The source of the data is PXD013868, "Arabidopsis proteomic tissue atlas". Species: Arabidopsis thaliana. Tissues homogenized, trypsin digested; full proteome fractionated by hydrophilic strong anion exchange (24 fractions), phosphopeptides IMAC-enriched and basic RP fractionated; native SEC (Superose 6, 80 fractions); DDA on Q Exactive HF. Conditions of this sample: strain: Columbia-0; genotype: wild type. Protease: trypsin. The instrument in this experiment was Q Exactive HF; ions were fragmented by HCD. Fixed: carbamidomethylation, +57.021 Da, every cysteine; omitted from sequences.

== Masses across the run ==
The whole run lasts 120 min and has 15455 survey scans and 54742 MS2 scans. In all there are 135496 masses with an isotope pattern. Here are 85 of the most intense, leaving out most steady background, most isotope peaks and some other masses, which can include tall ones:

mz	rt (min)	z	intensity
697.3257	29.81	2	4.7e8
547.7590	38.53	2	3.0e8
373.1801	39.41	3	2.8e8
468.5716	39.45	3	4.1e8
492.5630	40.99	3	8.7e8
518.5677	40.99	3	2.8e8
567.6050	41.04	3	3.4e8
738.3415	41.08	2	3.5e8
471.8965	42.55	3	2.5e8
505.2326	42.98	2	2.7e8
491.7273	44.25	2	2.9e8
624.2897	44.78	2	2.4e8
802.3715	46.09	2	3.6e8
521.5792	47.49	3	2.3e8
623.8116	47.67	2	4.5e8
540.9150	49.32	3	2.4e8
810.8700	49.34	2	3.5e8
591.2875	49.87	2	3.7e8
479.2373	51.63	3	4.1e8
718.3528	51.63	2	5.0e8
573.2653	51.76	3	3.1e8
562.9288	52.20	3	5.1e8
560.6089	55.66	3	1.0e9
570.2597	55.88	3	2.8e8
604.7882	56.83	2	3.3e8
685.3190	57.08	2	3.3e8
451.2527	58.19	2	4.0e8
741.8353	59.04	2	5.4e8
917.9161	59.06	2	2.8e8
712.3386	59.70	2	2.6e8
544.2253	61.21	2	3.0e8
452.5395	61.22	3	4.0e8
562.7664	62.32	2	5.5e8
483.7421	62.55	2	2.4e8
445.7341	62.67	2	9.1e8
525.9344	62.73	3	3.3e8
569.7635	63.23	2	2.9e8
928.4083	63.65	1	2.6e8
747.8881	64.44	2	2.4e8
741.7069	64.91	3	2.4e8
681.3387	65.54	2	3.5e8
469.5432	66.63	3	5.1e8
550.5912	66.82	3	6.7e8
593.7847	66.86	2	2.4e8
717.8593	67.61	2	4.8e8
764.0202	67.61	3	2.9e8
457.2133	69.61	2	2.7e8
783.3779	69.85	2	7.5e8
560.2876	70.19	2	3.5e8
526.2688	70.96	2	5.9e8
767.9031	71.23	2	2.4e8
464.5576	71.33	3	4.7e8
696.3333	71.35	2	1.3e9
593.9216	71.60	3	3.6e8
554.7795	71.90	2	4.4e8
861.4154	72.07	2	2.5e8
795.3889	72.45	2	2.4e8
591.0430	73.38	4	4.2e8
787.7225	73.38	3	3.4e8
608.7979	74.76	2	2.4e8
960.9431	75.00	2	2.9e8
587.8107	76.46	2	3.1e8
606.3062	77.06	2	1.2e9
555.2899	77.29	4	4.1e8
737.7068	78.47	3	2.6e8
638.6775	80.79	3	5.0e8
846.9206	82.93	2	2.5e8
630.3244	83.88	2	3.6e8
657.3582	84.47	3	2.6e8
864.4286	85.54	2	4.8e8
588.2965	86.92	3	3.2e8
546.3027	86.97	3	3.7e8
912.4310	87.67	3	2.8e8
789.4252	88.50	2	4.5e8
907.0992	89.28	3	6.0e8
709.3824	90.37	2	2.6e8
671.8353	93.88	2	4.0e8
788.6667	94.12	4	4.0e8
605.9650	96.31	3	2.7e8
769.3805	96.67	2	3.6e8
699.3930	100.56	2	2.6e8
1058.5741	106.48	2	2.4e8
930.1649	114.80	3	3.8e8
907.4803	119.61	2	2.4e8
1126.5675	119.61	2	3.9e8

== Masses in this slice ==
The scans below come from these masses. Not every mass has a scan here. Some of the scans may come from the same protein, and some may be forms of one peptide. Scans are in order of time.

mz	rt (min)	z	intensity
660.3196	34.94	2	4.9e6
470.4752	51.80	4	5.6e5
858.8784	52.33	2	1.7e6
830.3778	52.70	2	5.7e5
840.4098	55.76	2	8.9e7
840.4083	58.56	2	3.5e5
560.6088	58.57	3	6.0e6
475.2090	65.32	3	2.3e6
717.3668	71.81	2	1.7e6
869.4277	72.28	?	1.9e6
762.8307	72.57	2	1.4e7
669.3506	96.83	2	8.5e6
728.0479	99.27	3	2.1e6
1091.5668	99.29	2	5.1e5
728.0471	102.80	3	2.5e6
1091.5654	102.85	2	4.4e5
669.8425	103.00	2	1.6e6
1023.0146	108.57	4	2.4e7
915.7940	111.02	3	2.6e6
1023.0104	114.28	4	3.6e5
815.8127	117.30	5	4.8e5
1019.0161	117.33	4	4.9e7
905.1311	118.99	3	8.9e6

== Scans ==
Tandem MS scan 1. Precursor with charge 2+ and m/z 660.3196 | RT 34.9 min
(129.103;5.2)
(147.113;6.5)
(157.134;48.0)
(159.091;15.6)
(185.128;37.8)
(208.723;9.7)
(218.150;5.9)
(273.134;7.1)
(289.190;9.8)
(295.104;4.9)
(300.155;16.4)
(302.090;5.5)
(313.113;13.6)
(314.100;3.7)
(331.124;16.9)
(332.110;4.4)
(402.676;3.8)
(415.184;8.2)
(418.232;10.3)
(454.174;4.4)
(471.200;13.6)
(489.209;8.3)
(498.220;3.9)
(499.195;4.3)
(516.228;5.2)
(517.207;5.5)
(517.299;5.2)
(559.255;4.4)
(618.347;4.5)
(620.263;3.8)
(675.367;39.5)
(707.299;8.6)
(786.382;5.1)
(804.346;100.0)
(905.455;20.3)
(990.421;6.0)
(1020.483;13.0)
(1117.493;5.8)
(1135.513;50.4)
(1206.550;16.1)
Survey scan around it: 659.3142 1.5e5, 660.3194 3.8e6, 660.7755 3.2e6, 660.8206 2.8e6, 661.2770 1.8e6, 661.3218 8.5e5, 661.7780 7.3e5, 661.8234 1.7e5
Matched peaks:
mz,ion
1135.513,y11
157.134,a2
675.367,y7
185.128,b2
905.455,y9
300.155,b3
1206.550,y12
1020.483,y10
418.232,y4
289.190,y3
415.184,b4
147.113,y1
218.150,y2
1117.493,y11-H2O
517.299,y5
516.228,b5
129.103,y1-H2O
618.347,y6
332.110,internal DDT
559.255,y11-H2O²⁺
498.220,b5-H2O
314.100,internal DDT-H2O
Peptide call: LADDTQ(+0.98)GTVEAAK 0.98
Source protein: Transaldolase (AN1_LOCUS22108, A0A654G0W2)

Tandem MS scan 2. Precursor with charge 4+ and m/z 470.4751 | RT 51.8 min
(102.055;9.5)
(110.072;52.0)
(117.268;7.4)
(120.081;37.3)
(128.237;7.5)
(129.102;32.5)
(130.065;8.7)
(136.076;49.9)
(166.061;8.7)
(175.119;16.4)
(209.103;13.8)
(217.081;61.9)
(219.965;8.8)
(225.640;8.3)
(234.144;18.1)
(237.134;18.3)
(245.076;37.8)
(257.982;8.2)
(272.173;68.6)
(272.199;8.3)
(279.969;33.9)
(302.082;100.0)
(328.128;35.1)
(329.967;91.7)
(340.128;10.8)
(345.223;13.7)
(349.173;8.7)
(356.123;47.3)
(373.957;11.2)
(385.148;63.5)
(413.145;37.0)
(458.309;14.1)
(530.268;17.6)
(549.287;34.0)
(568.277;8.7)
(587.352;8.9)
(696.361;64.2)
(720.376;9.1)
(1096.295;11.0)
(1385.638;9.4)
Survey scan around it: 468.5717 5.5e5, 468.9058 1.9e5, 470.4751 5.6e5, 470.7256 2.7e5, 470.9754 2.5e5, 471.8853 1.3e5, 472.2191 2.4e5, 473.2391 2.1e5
Matched peaks: -
Peptide call: no reliable match

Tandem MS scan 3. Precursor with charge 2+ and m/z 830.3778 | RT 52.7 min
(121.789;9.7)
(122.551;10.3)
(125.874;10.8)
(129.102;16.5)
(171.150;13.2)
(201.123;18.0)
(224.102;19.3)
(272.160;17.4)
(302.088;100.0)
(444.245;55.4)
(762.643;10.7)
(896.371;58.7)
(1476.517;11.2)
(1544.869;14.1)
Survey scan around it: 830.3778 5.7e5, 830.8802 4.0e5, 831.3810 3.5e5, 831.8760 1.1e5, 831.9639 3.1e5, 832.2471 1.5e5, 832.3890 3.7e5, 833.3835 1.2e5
Matched peaks:
mz,ion
896.371,y7
201.123,b2
129.102,y1-H2O
Peptide call: TVYADTIMHCTGYK 0.60
Source protein: Flavin-containing monooxygenase FMO GS-OX-like 7 (At1g62580, Q9SXD9) (or a close relative), if the peptide is right

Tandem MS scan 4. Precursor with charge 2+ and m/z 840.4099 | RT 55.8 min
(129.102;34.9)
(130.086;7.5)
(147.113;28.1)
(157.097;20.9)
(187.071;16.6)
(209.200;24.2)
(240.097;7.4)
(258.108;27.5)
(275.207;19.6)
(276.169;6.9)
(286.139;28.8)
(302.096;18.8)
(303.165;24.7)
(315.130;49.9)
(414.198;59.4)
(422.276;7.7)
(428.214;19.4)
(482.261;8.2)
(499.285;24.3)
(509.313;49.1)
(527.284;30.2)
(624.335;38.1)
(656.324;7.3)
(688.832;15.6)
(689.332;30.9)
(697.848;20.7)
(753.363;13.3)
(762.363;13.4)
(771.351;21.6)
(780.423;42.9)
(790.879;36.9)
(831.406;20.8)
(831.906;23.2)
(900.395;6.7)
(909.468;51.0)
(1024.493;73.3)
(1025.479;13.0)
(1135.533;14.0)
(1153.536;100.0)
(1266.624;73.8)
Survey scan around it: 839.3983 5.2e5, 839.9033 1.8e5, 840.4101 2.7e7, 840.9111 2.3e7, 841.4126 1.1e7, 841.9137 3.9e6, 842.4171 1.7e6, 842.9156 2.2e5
Matched peaks:
mz,ion
1153.536,y10
1266.624,y11
1024.493,y9
414.198,b4
909.468,y8
315.130,internal GEQ
509.313,y4
780.423,y7
624.335,y5
790.879,y14²⁺
129.102,a2
689.332,y12-NH3²⁺
527.284,b5
286.139,b3
147.113,y1
258.108,internal EQ
499.285,a5
831.906,precursor-H2O²⁺ M+1
771.351,b7
157.097,b2
831.406,precursor-H2O²⁺
697.848,y12²⁺
275.207,y2
428.214,internal GEQL
302.096,internal DEG
187.071,internal GE
688.832,y12-H2O²⁺
1135.533,y10-H2O
762.363,y13²⁺
753.363,y13-H2O²⁺
422.276,y3
130.086,y1-NH3
240.097,internal EQ-H2O
656.324,b6
276.169,internal FK
900.395,b8
Peptide call: VGEQLEDEGVDSFKK 0.99
Source protein: Transaldolase (AN1_LOCUS22108, A0A654G0W2)

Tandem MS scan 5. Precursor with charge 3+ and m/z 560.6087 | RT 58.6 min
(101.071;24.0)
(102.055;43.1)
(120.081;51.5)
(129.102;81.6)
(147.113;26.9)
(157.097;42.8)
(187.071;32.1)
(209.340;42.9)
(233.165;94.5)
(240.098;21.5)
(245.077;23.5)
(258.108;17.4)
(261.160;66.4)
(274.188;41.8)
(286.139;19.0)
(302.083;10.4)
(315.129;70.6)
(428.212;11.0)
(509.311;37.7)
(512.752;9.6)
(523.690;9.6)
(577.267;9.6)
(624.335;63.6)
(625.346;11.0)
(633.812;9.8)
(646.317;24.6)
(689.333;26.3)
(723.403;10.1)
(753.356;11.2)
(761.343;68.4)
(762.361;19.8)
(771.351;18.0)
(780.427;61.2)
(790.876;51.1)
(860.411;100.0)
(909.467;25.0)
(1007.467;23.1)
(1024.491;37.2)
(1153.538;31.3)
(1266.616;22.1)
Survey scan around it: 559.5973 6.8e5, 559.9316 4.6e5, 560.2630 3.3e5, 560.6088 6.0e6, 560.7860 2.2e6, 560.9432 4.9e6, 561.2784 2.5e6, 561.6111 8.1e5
The same neutral mass as scan 4, at another charge, but 3 min later. Recurring here: scan 4's y5, y7, y8, y9, y10, y11, y13²⁺ and y14²⁺.
Matched peaks:
mz,ion
129.102,a2
315.129,internal GEQ
624.335,y5
780.427,y7
120.081,immonium F
790.876,y14²⁺
102.055,immonium E
157.097,b2
509.311,y4
1024.491,y9
187.071,internal GE
1153.538,y10
147.113,y1
689.333,y12-NH3²⁺
909.467,y8
101.071,immonium Q
245.077,internal ED
1007.467,y9-NH3
1266.616,y11
240.098,internal EQ-H2O
762.361,y13²⁺
286.139,b3
771.351,b7
258.108,internal EQ
428.212,internal GEQL
723.403,y6
633.812,y11²⁺
512.752,y9²⁺
577.267,y10²⁺
Peptide call: VGEQLEDEGVDSFKK 0.99
Source protein: Transaldolase (AN1_LOCUS22108, A0A654G0W2)

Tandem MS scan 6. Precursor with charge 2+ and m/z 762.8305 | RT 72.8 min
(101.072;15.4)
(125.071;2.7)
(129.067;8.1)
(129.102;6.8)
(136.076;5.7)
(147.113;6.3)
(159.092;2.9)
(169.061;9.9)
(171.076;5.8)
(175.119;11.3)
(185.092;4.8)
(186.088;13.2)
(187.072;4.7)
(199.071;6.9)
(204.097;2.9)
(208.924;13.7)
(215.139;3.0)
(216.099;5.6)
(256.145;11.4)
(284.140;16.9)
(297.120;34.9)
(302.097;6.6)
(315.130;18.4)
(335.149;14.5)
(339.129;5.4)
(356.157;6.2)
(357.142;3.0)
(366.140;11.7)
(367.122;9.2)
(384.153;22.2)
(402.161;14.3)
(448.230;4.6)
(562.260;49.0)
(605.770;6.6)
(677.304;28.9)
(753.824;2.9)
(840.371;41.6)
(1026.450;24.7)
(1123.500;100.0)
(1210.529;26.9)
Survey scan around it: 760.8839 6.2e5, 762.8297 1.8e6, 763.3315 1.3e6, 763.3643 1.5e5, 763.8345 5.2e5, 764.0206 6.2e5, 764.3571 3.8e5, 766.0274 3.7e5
Matched peaks:
mz,ion
1123.500,y8
562.260,y8²⁺
840.371,y6
297.120,b3-H2O
677.304,y5
1210.529,y9
1026.450,y7
384.153,b4-H2O
315.130,b3
284.140,internal PW
101.072,immonium Q
335.149,y2
402.161,b4
186.088,internal GQ
256.145,internal PW-CO
175.119,y1
169.061,b2-H2O
605.770,y9²⁺
136.076,immonium Y
216.099,internal QS
185.092,internal SP
187.072,b2
448.230,y3
753.824,precursor-H2O²⁺
159.092,immonium W
Peptide call: EGQSPWYDNLCR 0.99
Source protein: Transaldolase (AN1_LOCUS22108, A0A654G0W2)

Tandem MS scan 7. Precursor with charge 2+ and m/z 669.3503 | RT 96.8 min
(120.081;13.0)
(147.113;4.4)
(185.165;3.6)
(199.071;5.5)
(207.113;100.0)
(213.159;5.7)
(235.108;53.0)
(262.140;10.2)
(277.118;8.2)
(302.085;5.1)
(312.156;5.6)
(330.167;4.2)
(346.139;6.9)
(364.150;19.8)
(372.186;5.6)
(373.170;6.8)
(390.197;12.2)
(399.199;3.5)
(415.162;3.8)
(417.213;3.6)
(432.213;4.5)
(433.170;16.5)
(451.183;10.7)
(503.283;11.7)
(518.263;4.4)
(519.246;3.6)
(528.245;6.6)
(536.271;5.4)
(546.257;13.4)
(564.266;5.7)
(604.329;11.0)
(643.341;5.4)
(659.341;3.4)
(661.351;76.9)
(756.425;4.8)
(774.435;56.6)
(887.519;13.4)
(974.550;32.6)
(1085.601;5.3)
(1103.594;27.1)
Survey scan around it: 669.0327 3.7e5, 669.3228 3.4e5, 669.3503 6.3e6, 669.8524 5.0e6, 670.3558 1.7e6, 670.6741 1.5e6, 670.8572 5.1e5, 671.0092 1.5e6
Matched peaks:
mz,ion
207.113,a2
661.351,y6
774.435,y7
235.108,b2
974.550,y9
1103.594,y10
364.150,b3
433.170,b4-H2O
546.257,b5-H2O
887.519,y8
120.081,immonium F
390.197,y3
503.283,y4
604.329,y5
451.183,b4
262.140,y2
277.118,internal FE
346.139,b3-H2O
373.170,y3-NH3
564.266,b5
312.156,internal ESL-H2O
372.186,y3-H2O
536.271,a5
643.341,y6-H2O
756.425,y7-H2O
147.113,y1
330.167,internal ESL
659.341,b6-H2O
Peptide call: SFESLLGTLQDK 0.99
Source protein: Transaldolase (AN1_LOCUS22108, A0A654G0W2)

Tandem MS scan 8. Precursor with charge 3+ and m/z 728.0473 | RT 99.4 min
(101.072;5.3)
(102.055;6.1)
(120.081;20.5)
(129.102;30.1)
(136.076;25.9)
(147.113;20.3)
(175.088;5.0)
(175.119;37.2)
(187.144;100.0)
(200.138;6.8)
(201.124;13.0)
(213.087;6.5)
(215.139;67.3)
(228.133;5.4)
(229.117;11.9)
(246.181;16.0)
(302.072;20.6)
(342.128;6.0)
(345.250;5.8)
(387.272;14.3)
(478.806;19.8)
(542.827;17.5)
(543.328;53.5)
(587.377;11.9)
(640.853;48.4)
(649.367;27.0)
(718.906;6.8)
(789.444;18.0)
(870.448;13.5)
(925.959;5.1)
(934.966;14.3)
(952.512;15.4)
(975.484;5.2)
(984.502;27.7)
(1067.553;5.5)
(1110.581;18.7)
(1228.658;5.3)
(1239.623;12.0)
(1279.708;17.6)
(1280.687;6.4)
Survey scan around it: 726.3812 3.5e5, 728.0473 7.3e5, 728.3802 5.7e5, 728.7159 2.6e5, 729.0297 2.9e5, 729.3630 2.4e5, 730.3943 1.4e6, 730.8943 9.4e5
Matched peaks:
mz,ion
187.144,a2
215.139,b2
129.102,y1-H2O
984.502,y17²⁺
136.076,immonium Y
147.113,y1
1110.581,y9
789.444,y6
246.181,y2
952.512,y7
934.966,y16²⁺
870.448,y15²⁺
201.124,internal VE-CO
1239.623,y10
229.117,internal VE
587.377,y5
102.055,immonium E
345.250,y3
925.959,y16-H2O²⁺
Peptide call: TLVESGKDIESAYW(+15.99)ELVVK 0.90
Source protein: Transaldolase (AN1_LOCUS22108, A0A654G0W2)

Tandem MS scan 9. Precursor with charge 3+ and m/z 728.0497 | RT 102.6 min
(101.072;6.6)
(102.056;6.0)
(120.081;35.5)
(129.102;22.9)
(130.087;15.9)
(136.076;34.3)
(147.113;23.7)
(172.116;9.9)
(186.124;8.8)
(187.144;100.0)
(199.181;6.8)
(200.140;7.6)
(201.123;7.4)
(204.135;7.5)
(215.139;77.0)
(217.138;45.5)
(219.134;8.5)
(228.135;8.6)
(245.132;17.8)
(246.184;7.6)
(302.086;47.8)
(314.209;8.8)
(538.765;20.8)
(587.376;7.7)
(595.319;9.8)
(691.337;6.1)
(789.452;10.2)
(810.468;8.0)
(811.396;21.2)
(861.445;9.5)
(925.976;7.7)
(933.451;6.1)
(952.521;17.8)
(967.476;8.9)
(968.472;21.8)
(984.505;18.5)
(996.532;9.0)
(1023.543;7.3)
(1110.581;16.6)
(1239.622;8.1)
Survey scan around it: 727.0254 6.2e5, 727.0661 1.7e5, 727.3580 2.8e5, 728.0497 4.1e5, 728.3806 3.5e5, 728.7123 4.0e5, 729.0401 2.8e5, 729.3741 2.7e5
Same precursor as scan 8, but 3 min later. The peaks in common include scan 8's y1, y2, y5, y6, y7, y9, y10 and y17²⁺.
Matched peaks:
mz,ion
187.144,a2
215.139,b2
136.076,immonium Y
147.113,y1
129.102,y1-H2O
984.505,y17²⁺
952.521,y7
1110.581,y9
130.087,y1-NH3
789.452,y6
861.445,y15-H2O²⁺
314.209,b3
186.124,internal GK
1239.622,y10
925.976,y16-H2O²⁺
587.376,y5
246.184,y2
1023.543,y8
102.056,immonium E
Peptide call: TLVESGKDIESAYW(+15.99)ELVVK 0.90
Source protein: Transaldolase (AN1_LOCUS22108, A0A654G0W2)

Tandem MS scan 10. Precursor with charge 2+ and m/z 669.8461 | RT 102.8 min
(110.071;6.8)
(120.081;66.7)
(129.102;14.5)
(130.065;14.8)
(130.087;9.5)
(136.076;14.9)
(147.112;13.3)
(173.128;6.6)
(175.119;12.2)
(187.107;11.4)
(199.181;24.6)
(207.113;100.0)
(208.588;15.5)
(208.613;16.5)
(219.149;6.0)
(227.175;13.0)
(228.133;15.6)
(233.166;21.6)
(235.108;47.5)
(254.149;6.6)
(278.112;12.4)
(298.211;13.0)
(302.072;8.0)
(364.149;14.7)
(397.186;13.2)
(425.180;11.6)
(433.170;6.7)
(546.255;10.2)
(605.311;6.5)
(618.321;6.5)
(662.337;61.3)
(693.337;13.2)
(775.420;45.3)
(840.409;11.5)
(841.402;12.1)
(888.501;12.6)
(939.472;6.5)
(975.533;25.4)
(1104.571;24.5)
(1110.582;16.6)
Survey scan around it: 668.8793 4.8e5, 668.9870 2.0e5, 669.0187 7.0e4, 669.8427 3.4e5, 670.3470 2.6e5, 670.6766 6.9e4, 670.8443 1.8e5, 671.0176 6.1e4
Relative to scan 7, this peptide measures about 0.99 Da heavier. Shared peaks include that scan's b2, b3 and y1. Shifted by that mass: scan 7's y5 to 605.311, y6 to 662.337, y7 to 775.420, y8 to 888.501, y9 to 975.533.
Matched peaks:
mz,ion
207.113,a2
120.081,immonium F
662.337,y6
235.108,b2
775.420,y7
975.533,y9
199.181,internal LL-CO
1104.571,y10
364.149,b3
129.102,y1-H2O
147.112,y1
227.175,internal LL
888.501,y8
546.255,b5-H2O
130.087,y1-NH3
433.170,b4-H2O
605.311,y5
Peptide call: SFESLLGTLQ(+0.98)DK 0.95
Source protein: Transaldolase (AN1_LOCUS22108, A0A654G0W2)

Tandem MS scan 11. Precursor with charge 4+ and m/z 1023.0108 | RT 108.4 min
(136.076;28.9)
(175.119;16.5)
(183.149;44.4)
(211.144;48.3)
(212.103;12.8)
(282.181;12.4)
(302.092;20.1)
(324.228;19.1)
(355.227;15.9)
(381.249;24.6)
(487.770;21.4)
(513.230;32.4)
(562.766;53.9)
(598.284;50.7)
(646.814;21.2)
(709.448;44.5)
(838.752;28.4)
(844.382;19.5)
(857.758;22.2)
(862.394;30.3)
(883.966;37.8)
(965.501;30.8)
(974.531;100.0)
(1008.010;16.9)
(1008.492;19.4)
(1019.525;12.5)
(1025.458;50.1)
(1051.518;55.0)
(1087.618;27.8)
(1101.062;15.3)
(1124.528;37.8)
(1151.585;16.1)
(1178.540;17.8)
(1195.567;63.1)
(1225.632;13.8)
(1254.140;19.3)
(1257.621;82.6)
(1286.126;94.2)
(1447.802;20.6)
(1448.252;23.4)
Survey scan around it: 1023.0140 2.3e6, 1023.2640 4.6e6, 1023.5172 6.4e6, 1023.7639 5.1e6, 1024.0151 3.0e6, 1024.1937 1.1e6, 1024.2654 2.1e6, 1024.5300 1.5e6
Matched peaks:
mz,ion
1286.126,y24²⁺
1257.621,y23²⁺
1195.567,b11
1051.518,y19²⁺
1025.458,b9
211.144,internal PL
709.448,y6
183.149,internal PL-CO
883.966,y16²⁺
1124.528,b10
965.501,y27³⁺
862.394,b8
136.076,immonium Y
838.752,y23³⁺
381.249,internal VAPL
857.758,y24³⁺
844.382,b8-H2O
1254.140,y24-CH4SO²⁺
324.228,internal PLI
1178.540,b11-NH3
1008.010,y18²⁺
175.119,y1
1151.585,y21²⁺
355.227,y6²⁺
1101.062,y20²⁺
1225.632,y11-NH3
212.103,b2
1019.525,y19-CH4SO²⁺
282.181,internal APL
Peptide call: NPAYSDTLYVAPLIGPDTVSTM(+15.99)PDQALEAFADHGIVKR 0.70; else PNAYSDTLYVAPLIGPDTVSTM(+15.99)PDQALEAFADHGIVKR 0.20
Source protein: Transaldolase (AN1_LOCUS22108, A0A654G0W2), if the peptide is right

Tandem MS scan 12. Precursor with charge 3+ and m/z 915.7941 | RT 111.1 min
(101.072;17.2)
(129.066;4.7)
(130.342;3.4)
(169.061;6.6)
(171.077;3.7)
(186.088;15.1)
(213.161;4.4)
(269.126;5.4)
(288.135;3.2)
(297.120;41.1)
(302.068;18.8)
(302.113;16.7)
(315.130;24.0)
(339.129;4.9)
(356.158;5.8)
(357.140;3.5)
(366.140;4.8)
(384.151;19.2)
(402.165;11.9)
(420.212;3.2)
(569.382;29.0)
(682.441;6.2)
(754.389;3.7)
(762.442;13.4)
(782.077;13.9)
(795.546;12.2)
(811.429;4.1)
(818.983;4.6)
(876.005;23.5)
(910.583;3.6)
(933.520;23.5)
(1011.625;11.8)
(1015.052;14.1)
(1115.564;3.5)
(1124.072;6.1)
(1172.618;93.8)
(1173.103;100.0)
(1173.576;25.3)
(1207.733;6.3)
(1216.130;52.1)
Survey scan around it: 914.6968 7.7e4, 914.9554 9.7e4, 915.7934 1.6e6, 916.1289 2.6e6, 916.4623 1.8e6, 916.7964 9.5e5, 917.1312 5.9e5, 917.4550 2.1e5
Against scan 6, this peptide measures about 1220.71 Da heavier. Shared peaks include that scan's b3 and b4. Moved by the same mass, divided by the ion's charge: that scan's y8²⁺ to 1172.618 (y19²⁺ here), y9²⁺ to 1216.130 (y20²⁺ here).
Matched peaks:
mz,ion
1172.618,y19²⁺
1216.130,y20²⁺
297.120,b3-H2O
569.382,y5
315.130,b3
876.005,y15²⁺
933.520,y16²⁺
384.151,b4-H2O
101.072,immonium Q
186.088,internal GQ
1015.052,y17²⁺
762.442,y13²⁺
795.546,y7
402.165,b4
1011.625,y9
169.061,b2-H2O
1207.733,y11
1124.072,y18²⁺
818.983,y14²⁺
910.583,y8
1115.564,y18-NH3²⁺
Peptide call: EGQSPW(+31.99)YDNLCRPVTDLLPLIAR 0.90
Source protein: Transaldolase (AN1_LOCUS22108, A0A654G0W2)

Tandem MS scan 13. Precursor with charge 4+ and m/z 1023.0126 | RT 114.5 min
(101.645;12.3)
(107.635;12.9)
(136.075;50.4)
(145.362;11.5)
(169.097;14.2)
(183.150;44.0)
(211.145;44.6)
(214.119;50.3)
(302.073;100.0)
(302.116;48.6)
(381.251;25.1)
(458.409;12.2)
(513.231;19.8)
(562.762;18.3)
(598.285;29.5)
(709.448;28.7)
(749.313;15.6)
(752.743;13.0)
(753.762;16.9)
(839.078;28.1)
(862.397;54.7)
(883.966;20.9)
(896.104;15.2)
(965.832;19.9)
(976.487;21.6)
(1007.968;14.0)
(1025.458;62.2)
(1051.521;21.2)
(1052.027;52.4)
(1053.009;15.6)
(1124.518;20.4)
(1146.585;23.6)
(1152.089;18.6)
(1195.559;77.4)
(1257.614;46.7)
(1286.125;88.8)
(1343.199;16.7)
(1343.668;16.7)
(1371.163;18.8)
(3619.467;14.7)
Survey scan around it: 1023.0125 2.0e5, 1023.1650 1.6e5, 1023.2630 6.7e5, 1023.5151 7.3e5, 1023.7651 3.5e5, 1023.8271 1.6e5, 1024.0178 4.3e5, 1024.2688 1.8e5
Matched peaks:
mz,ion
1286.125,y24²⁺
1195.559,b11
1025.458,b9
862.397,b8
1052.027,y19²⁺ M+1
136.075,immonium Y
1257.614,y23²⁺
709.448,y6
381.251,internal VAPL
1051.521,y19²⁺
883.966,y16²⁺
1124.518,b10
749.313,b7
Peptide call: NPAYSDTLYVAPLIGPDTVSTM(+15.99)PDQALEAFADHGIVKR 0.85
Source protein: Transaldolase (AN1_LOCUS22108, A0A654G0W2)

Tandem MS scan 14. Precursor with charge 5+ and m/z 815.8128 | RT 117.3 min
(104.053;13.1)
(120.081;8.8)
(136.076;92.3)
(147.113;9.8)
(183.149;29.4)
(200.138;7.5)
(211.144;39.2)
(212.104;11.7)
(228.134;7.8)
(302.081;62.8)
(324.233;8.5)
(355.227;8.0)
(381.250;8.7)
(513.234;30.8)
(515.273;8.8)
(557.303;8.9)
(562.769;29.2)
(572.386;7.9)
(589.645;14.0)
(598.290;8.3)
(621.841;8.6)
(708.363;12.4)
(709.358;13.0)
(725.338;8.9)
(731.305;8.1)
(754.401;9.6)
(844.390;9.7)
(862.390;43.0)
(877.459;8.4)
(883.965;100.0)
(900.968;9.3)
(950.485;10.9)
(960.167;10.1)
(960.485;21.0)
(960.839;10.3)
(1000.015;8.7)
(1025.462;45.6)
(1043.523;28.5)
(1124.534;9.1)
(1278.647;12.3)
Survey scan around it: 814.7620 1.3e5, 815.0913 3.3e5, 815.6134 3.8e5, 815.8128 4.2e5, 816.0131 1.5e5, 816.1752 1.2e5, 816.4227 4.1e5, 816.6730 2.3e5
Matched peaks:
mz,ion
883.965,y16²⁺
136.076,immonium Y
1025.462,b9
862.390,b8
211.144,internal PL
183.149,internal PL-CO
1043.523,y19²⁺
589.645,y16³⁺
104.053,immonium M
212.104,b2
960.167,y27³⁺
844.390,b8-H2O
1124.534,b10
557.303,y10²⁺
120.081,immonium F
1000.015,y18²⁺
381.250,internal VAPL
621.841,y11²⁺
731.305,b7-H2O
355.227,y6²⁺
572.386,y5
Peptide call: NPAYSDTLYVAPLIGPDTVSTMPDQALEAFADHGIVKR with an M+2 precursor 0.90
Source protein: Transaldolase (AN1_LOCUS22108, A0A654G0W2)

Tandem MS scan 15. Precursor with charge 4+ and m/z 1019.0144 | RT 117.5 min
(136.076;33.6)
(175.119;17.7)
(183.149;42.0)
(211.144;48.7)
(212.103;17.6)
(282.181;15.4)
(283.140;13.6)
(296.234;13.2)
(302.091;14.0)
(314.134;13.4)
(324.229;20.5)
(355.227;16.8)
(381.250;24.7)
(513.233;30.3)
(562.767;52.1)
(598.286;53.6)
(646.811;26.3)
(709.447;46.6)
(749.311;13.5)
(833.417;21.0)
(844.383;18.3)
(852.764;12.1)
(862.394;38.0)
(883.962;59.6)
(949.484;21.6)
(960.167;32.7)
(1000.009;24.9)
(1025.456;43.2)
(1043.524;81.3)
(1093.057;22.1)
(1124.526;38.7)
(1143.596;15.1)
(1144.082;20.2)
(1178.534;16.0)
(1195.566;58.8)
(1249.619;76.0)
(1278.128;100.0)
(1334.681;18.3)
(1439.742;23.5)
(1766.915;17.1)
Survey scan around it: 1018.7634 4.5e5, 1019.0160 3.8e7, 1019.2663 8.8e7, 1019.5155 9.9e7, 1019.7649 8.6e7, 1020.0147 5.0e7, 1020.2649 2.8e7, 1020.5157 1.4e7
Matched peaks:
mz,ion
1278.128,y24²⁺
1043.524,y19²⁺
1249.619,y23²⁺
883.962,y16²⁺
1195.566,b11
211.144,internal PL
709.447,y6
1025.456,b9
183.149,internal PL-CO
1124.526,b10
862.394,b8
136.076,immonium Y
960.167,y27³⁺
1000.009,y18²⁺
381.250,internal VAPL
1439.742,y27²⁺
1093.057,y20²⁺
949.484,y17²⁺
833.417,y23³⁺
324.229,internal PLI
844.383,b8-H2O
1334.681,y25²⁺
175.119,y1
212.103,b2
1766.915,y16
355.227,y6²⁺
1178.534,b11-NH3
282.181,internal APL
283.140,b3
749.311,b7
314.134,internal PDT
Peptide call: PNAYSDTLYVAPLIGPDTVSTMPDQALEAFADHGIVKR 0.65; else NPAYSDTLYVAPLIGPDTVSTMPDQALEAFADHGIVKR 0.10

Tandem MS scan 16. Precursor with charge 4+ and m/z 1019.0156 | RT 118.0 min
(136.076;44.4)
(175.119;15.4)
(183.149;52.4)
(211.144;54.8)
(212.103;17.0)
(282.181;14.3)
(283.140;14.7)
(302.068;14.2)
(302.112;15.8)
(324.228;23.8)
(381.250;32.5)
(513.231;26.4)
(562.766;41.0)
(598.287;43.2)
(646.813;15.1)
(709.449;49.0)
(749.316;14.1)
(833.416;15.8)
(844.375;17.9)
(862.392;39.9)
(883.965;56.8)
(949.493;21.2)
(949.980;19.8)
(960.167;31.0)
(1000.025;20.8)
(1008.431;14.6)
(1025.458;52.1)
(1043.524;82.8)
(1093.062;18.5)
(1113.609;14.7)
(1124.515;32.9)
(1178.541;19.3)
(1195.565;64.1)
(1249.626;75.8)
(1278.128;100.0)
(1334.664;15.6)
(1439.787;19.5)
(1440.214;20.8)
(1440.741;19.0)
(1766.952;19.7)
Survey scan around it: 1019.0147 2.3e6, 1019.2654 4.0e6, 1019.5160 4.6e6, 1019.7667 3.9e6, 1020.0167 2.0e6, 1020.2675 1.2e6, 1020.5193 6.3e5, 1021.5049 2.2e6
Matched peaks:
mz,ion
1278.128,y24²⁺
1043.524,y19²⁺
1249.626,y23²⁺
1195.565,b11
883.965,y16²⁺
211.144,internal PL
183.149,internal PL-CO
1025.458,b9
709.449,y6
136.076,immonium Y
862.392,b8
1124.515,b10
381.250,internal VAPL
960.167,y27³⁺
324.228,internal PLI
949.493,y17²⁺
1000.025,y18²⁺
1178.541,b11-NH3
1093.062,y20²⁺
844.375,b8-H2O
212.103,b2
833.416,y23³⁺
1334.664,y25²⁺
175.119,y1
283.140,b3
1113.609,y10
1008.431,b9-NH3
282.181,internal APL
749.316,b7
Peptide call: PNAYSDTLYVAPLIGPDTVSTMPDQALEAFADHGIVKR 0.45; else NPAYSDTLYVAPLIGPDTVSTMPDQALEAFADHGIVKR 0.30

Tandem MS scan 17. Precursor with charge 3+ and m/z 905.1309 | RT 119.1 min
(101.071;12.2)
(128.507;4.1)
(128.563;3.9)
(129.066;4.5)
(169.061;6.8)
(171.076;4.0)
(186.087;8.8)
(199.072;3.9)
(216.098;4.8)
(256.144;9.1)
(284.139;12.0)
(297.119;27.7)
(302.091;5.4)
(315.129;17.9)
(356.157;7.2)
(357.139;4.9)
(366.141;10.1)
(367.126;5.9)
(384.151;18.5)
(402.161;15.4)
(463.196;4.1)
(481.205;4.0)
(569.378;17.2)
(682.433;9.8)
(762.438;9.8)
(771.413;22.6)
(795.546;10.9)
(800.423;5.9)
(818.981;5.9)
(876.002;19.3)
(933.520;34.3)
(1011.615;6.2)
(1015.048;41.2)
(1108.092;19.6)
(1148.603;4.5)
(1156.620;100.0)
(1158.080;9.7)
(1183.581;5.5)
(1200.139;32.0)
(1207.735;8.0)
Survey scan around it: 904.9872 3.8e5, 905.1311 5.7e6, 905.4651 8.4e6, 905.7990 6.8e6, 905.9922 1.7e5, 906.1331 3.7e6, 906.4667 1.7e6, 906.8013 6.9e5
Compared with scan 12, this peptide measures about 31.99 Da lighter. Shared peaks include that scan's y7, y9, y11, y13²⁺, y14²⁺, y15²⁺, y16²⁺ and y17²⁺. Shifted by that mass, divided by the ion's charge: that scan's y18²⁺ to 1108.092, y19²⁺ to 1156.620, y20²⁺ to 1200.139.
Matched peaks:
mz,ion
1156.620,y19²⁺
1015.048,y17²⁺
933.520,y16²⁺
1200.139,y20²⁺
297.119,b3-H2O
1108.092,y18²⁺
876.002,y15²⁺
384.151,b4-H2O
315.129,b3
569.378,y5
402.161,b4
101.071,immonium Q
284.139,internal PW
795.546,y7
682.433,y12²⁺
762.438,y13²⁺
256.144,internal PW-CO
186.087,internal GQ
1207.735,y11
169.061,b2-H2O
1011.615,y9
800.423,y20³⁺
818.981,y14²⁺
216.098,internal QS
481.205,b5-H2O
Peptide call: EGQSPWYDNLCRPVTDLLPLIAR 0.99
Source protein: Transaldolase (AN1_LOCUS22108, A0A654G0W2)

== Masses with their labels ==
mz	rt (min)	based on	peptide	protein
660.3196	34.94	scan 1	LADDTQ(+0.98)GTVEAAK	Transaldolase (A0A654G0W2)
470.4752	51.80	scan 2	unlabelled	-
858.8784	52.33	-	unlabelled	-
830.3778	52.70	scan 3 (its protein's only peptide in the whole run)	TVYADTIMHCTGYK (uncertain)	At1g62580 (or a close relative), if the peptide is right (rests on one peptide)
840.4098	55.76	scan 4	VGEQLEDEGVDSFKK	Transaldolase (A0A654G0W2)
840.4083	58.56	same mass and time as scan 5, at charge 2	VGEQLEDEGVDSFKK	Transaldolase (A0A654G0W2)
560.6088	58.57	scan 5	VGEQLEDEGVDSFKK	Transaldolase (A0A654G0W2)
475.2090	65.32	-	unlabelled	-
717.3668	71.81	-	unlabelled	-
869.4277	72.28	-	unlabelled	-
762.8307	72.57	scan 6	EGQSPWYDNLCR	Transaldolase (A0A654G0W2)
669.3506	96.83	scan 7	SFESLLGTLQDK	Transaldolase (A0A654G0W2)
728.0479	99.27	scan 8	TLVESGKDIESAYW(+15.99)ELVVK	Transaldolase (A0A654G0W2)
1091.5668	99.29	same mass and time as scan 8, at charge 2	TLVESGKDIESAYW(+15.99)ELVVK	Transaldolase (A0A654G0W2)
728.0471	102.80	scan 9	TLVESGKDIESAYW(+15.99)ELVVK	Transaldolase (A0A654G0W2)
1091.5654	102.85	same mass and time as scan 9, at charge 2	TLVESGKDIESAYW(+15.99)ELVVK	Transaldolase (A0A654G0W2)
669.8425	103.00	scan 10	SFESLLGTLQ(+0.98)DK	Transaldolase (A0A654G0W2)
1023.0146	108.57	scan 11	NPAYSDTLYVAPLIGPDTVSTM(+15.99)PDQALEAFADHGIVKR (uncertain)	Transaldolase (A0A654G0W2), if the peptide is right
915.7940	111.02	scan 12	EGQSPW(+31.99)YDNLCRPVTDLLPLIAR	Transaldolase (A0A654G0W2)
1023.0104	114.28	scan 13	NPAYSDTLYVAPLIGPDTVSTM(+15.99)PDQALEAFADHGIVKR	Transaldolase (A0A654G0W2)
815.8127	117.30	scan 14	NPAYSDTLYVAPLIGPDTVSTMPDQALEAFADHGIVKR with an M+2 precursor	Transaldolase (A0A654G0W2)
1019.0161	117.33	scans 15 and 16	PNAYSDTLYVAPLIGPDTVSTMPDQALEAFADHGIVKR (uncertain)	-
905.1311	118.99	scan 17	EGQSPWYDNLCRPVTDLLPLIAR	Transaldolase (A0A654G0W2)

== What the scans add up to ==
- Scans 1, 4, 5, 6, 7, 8, 9, 10, 12, 13, 14 and 17: 7 peptides of Transaldolase (AN1_LOCUS22108, A0A654G0W2). These scans cover residues 84-106, 134-152, 183-195, 340-377 and 403-429 of its 438 residues. Scan 11 may belong here too.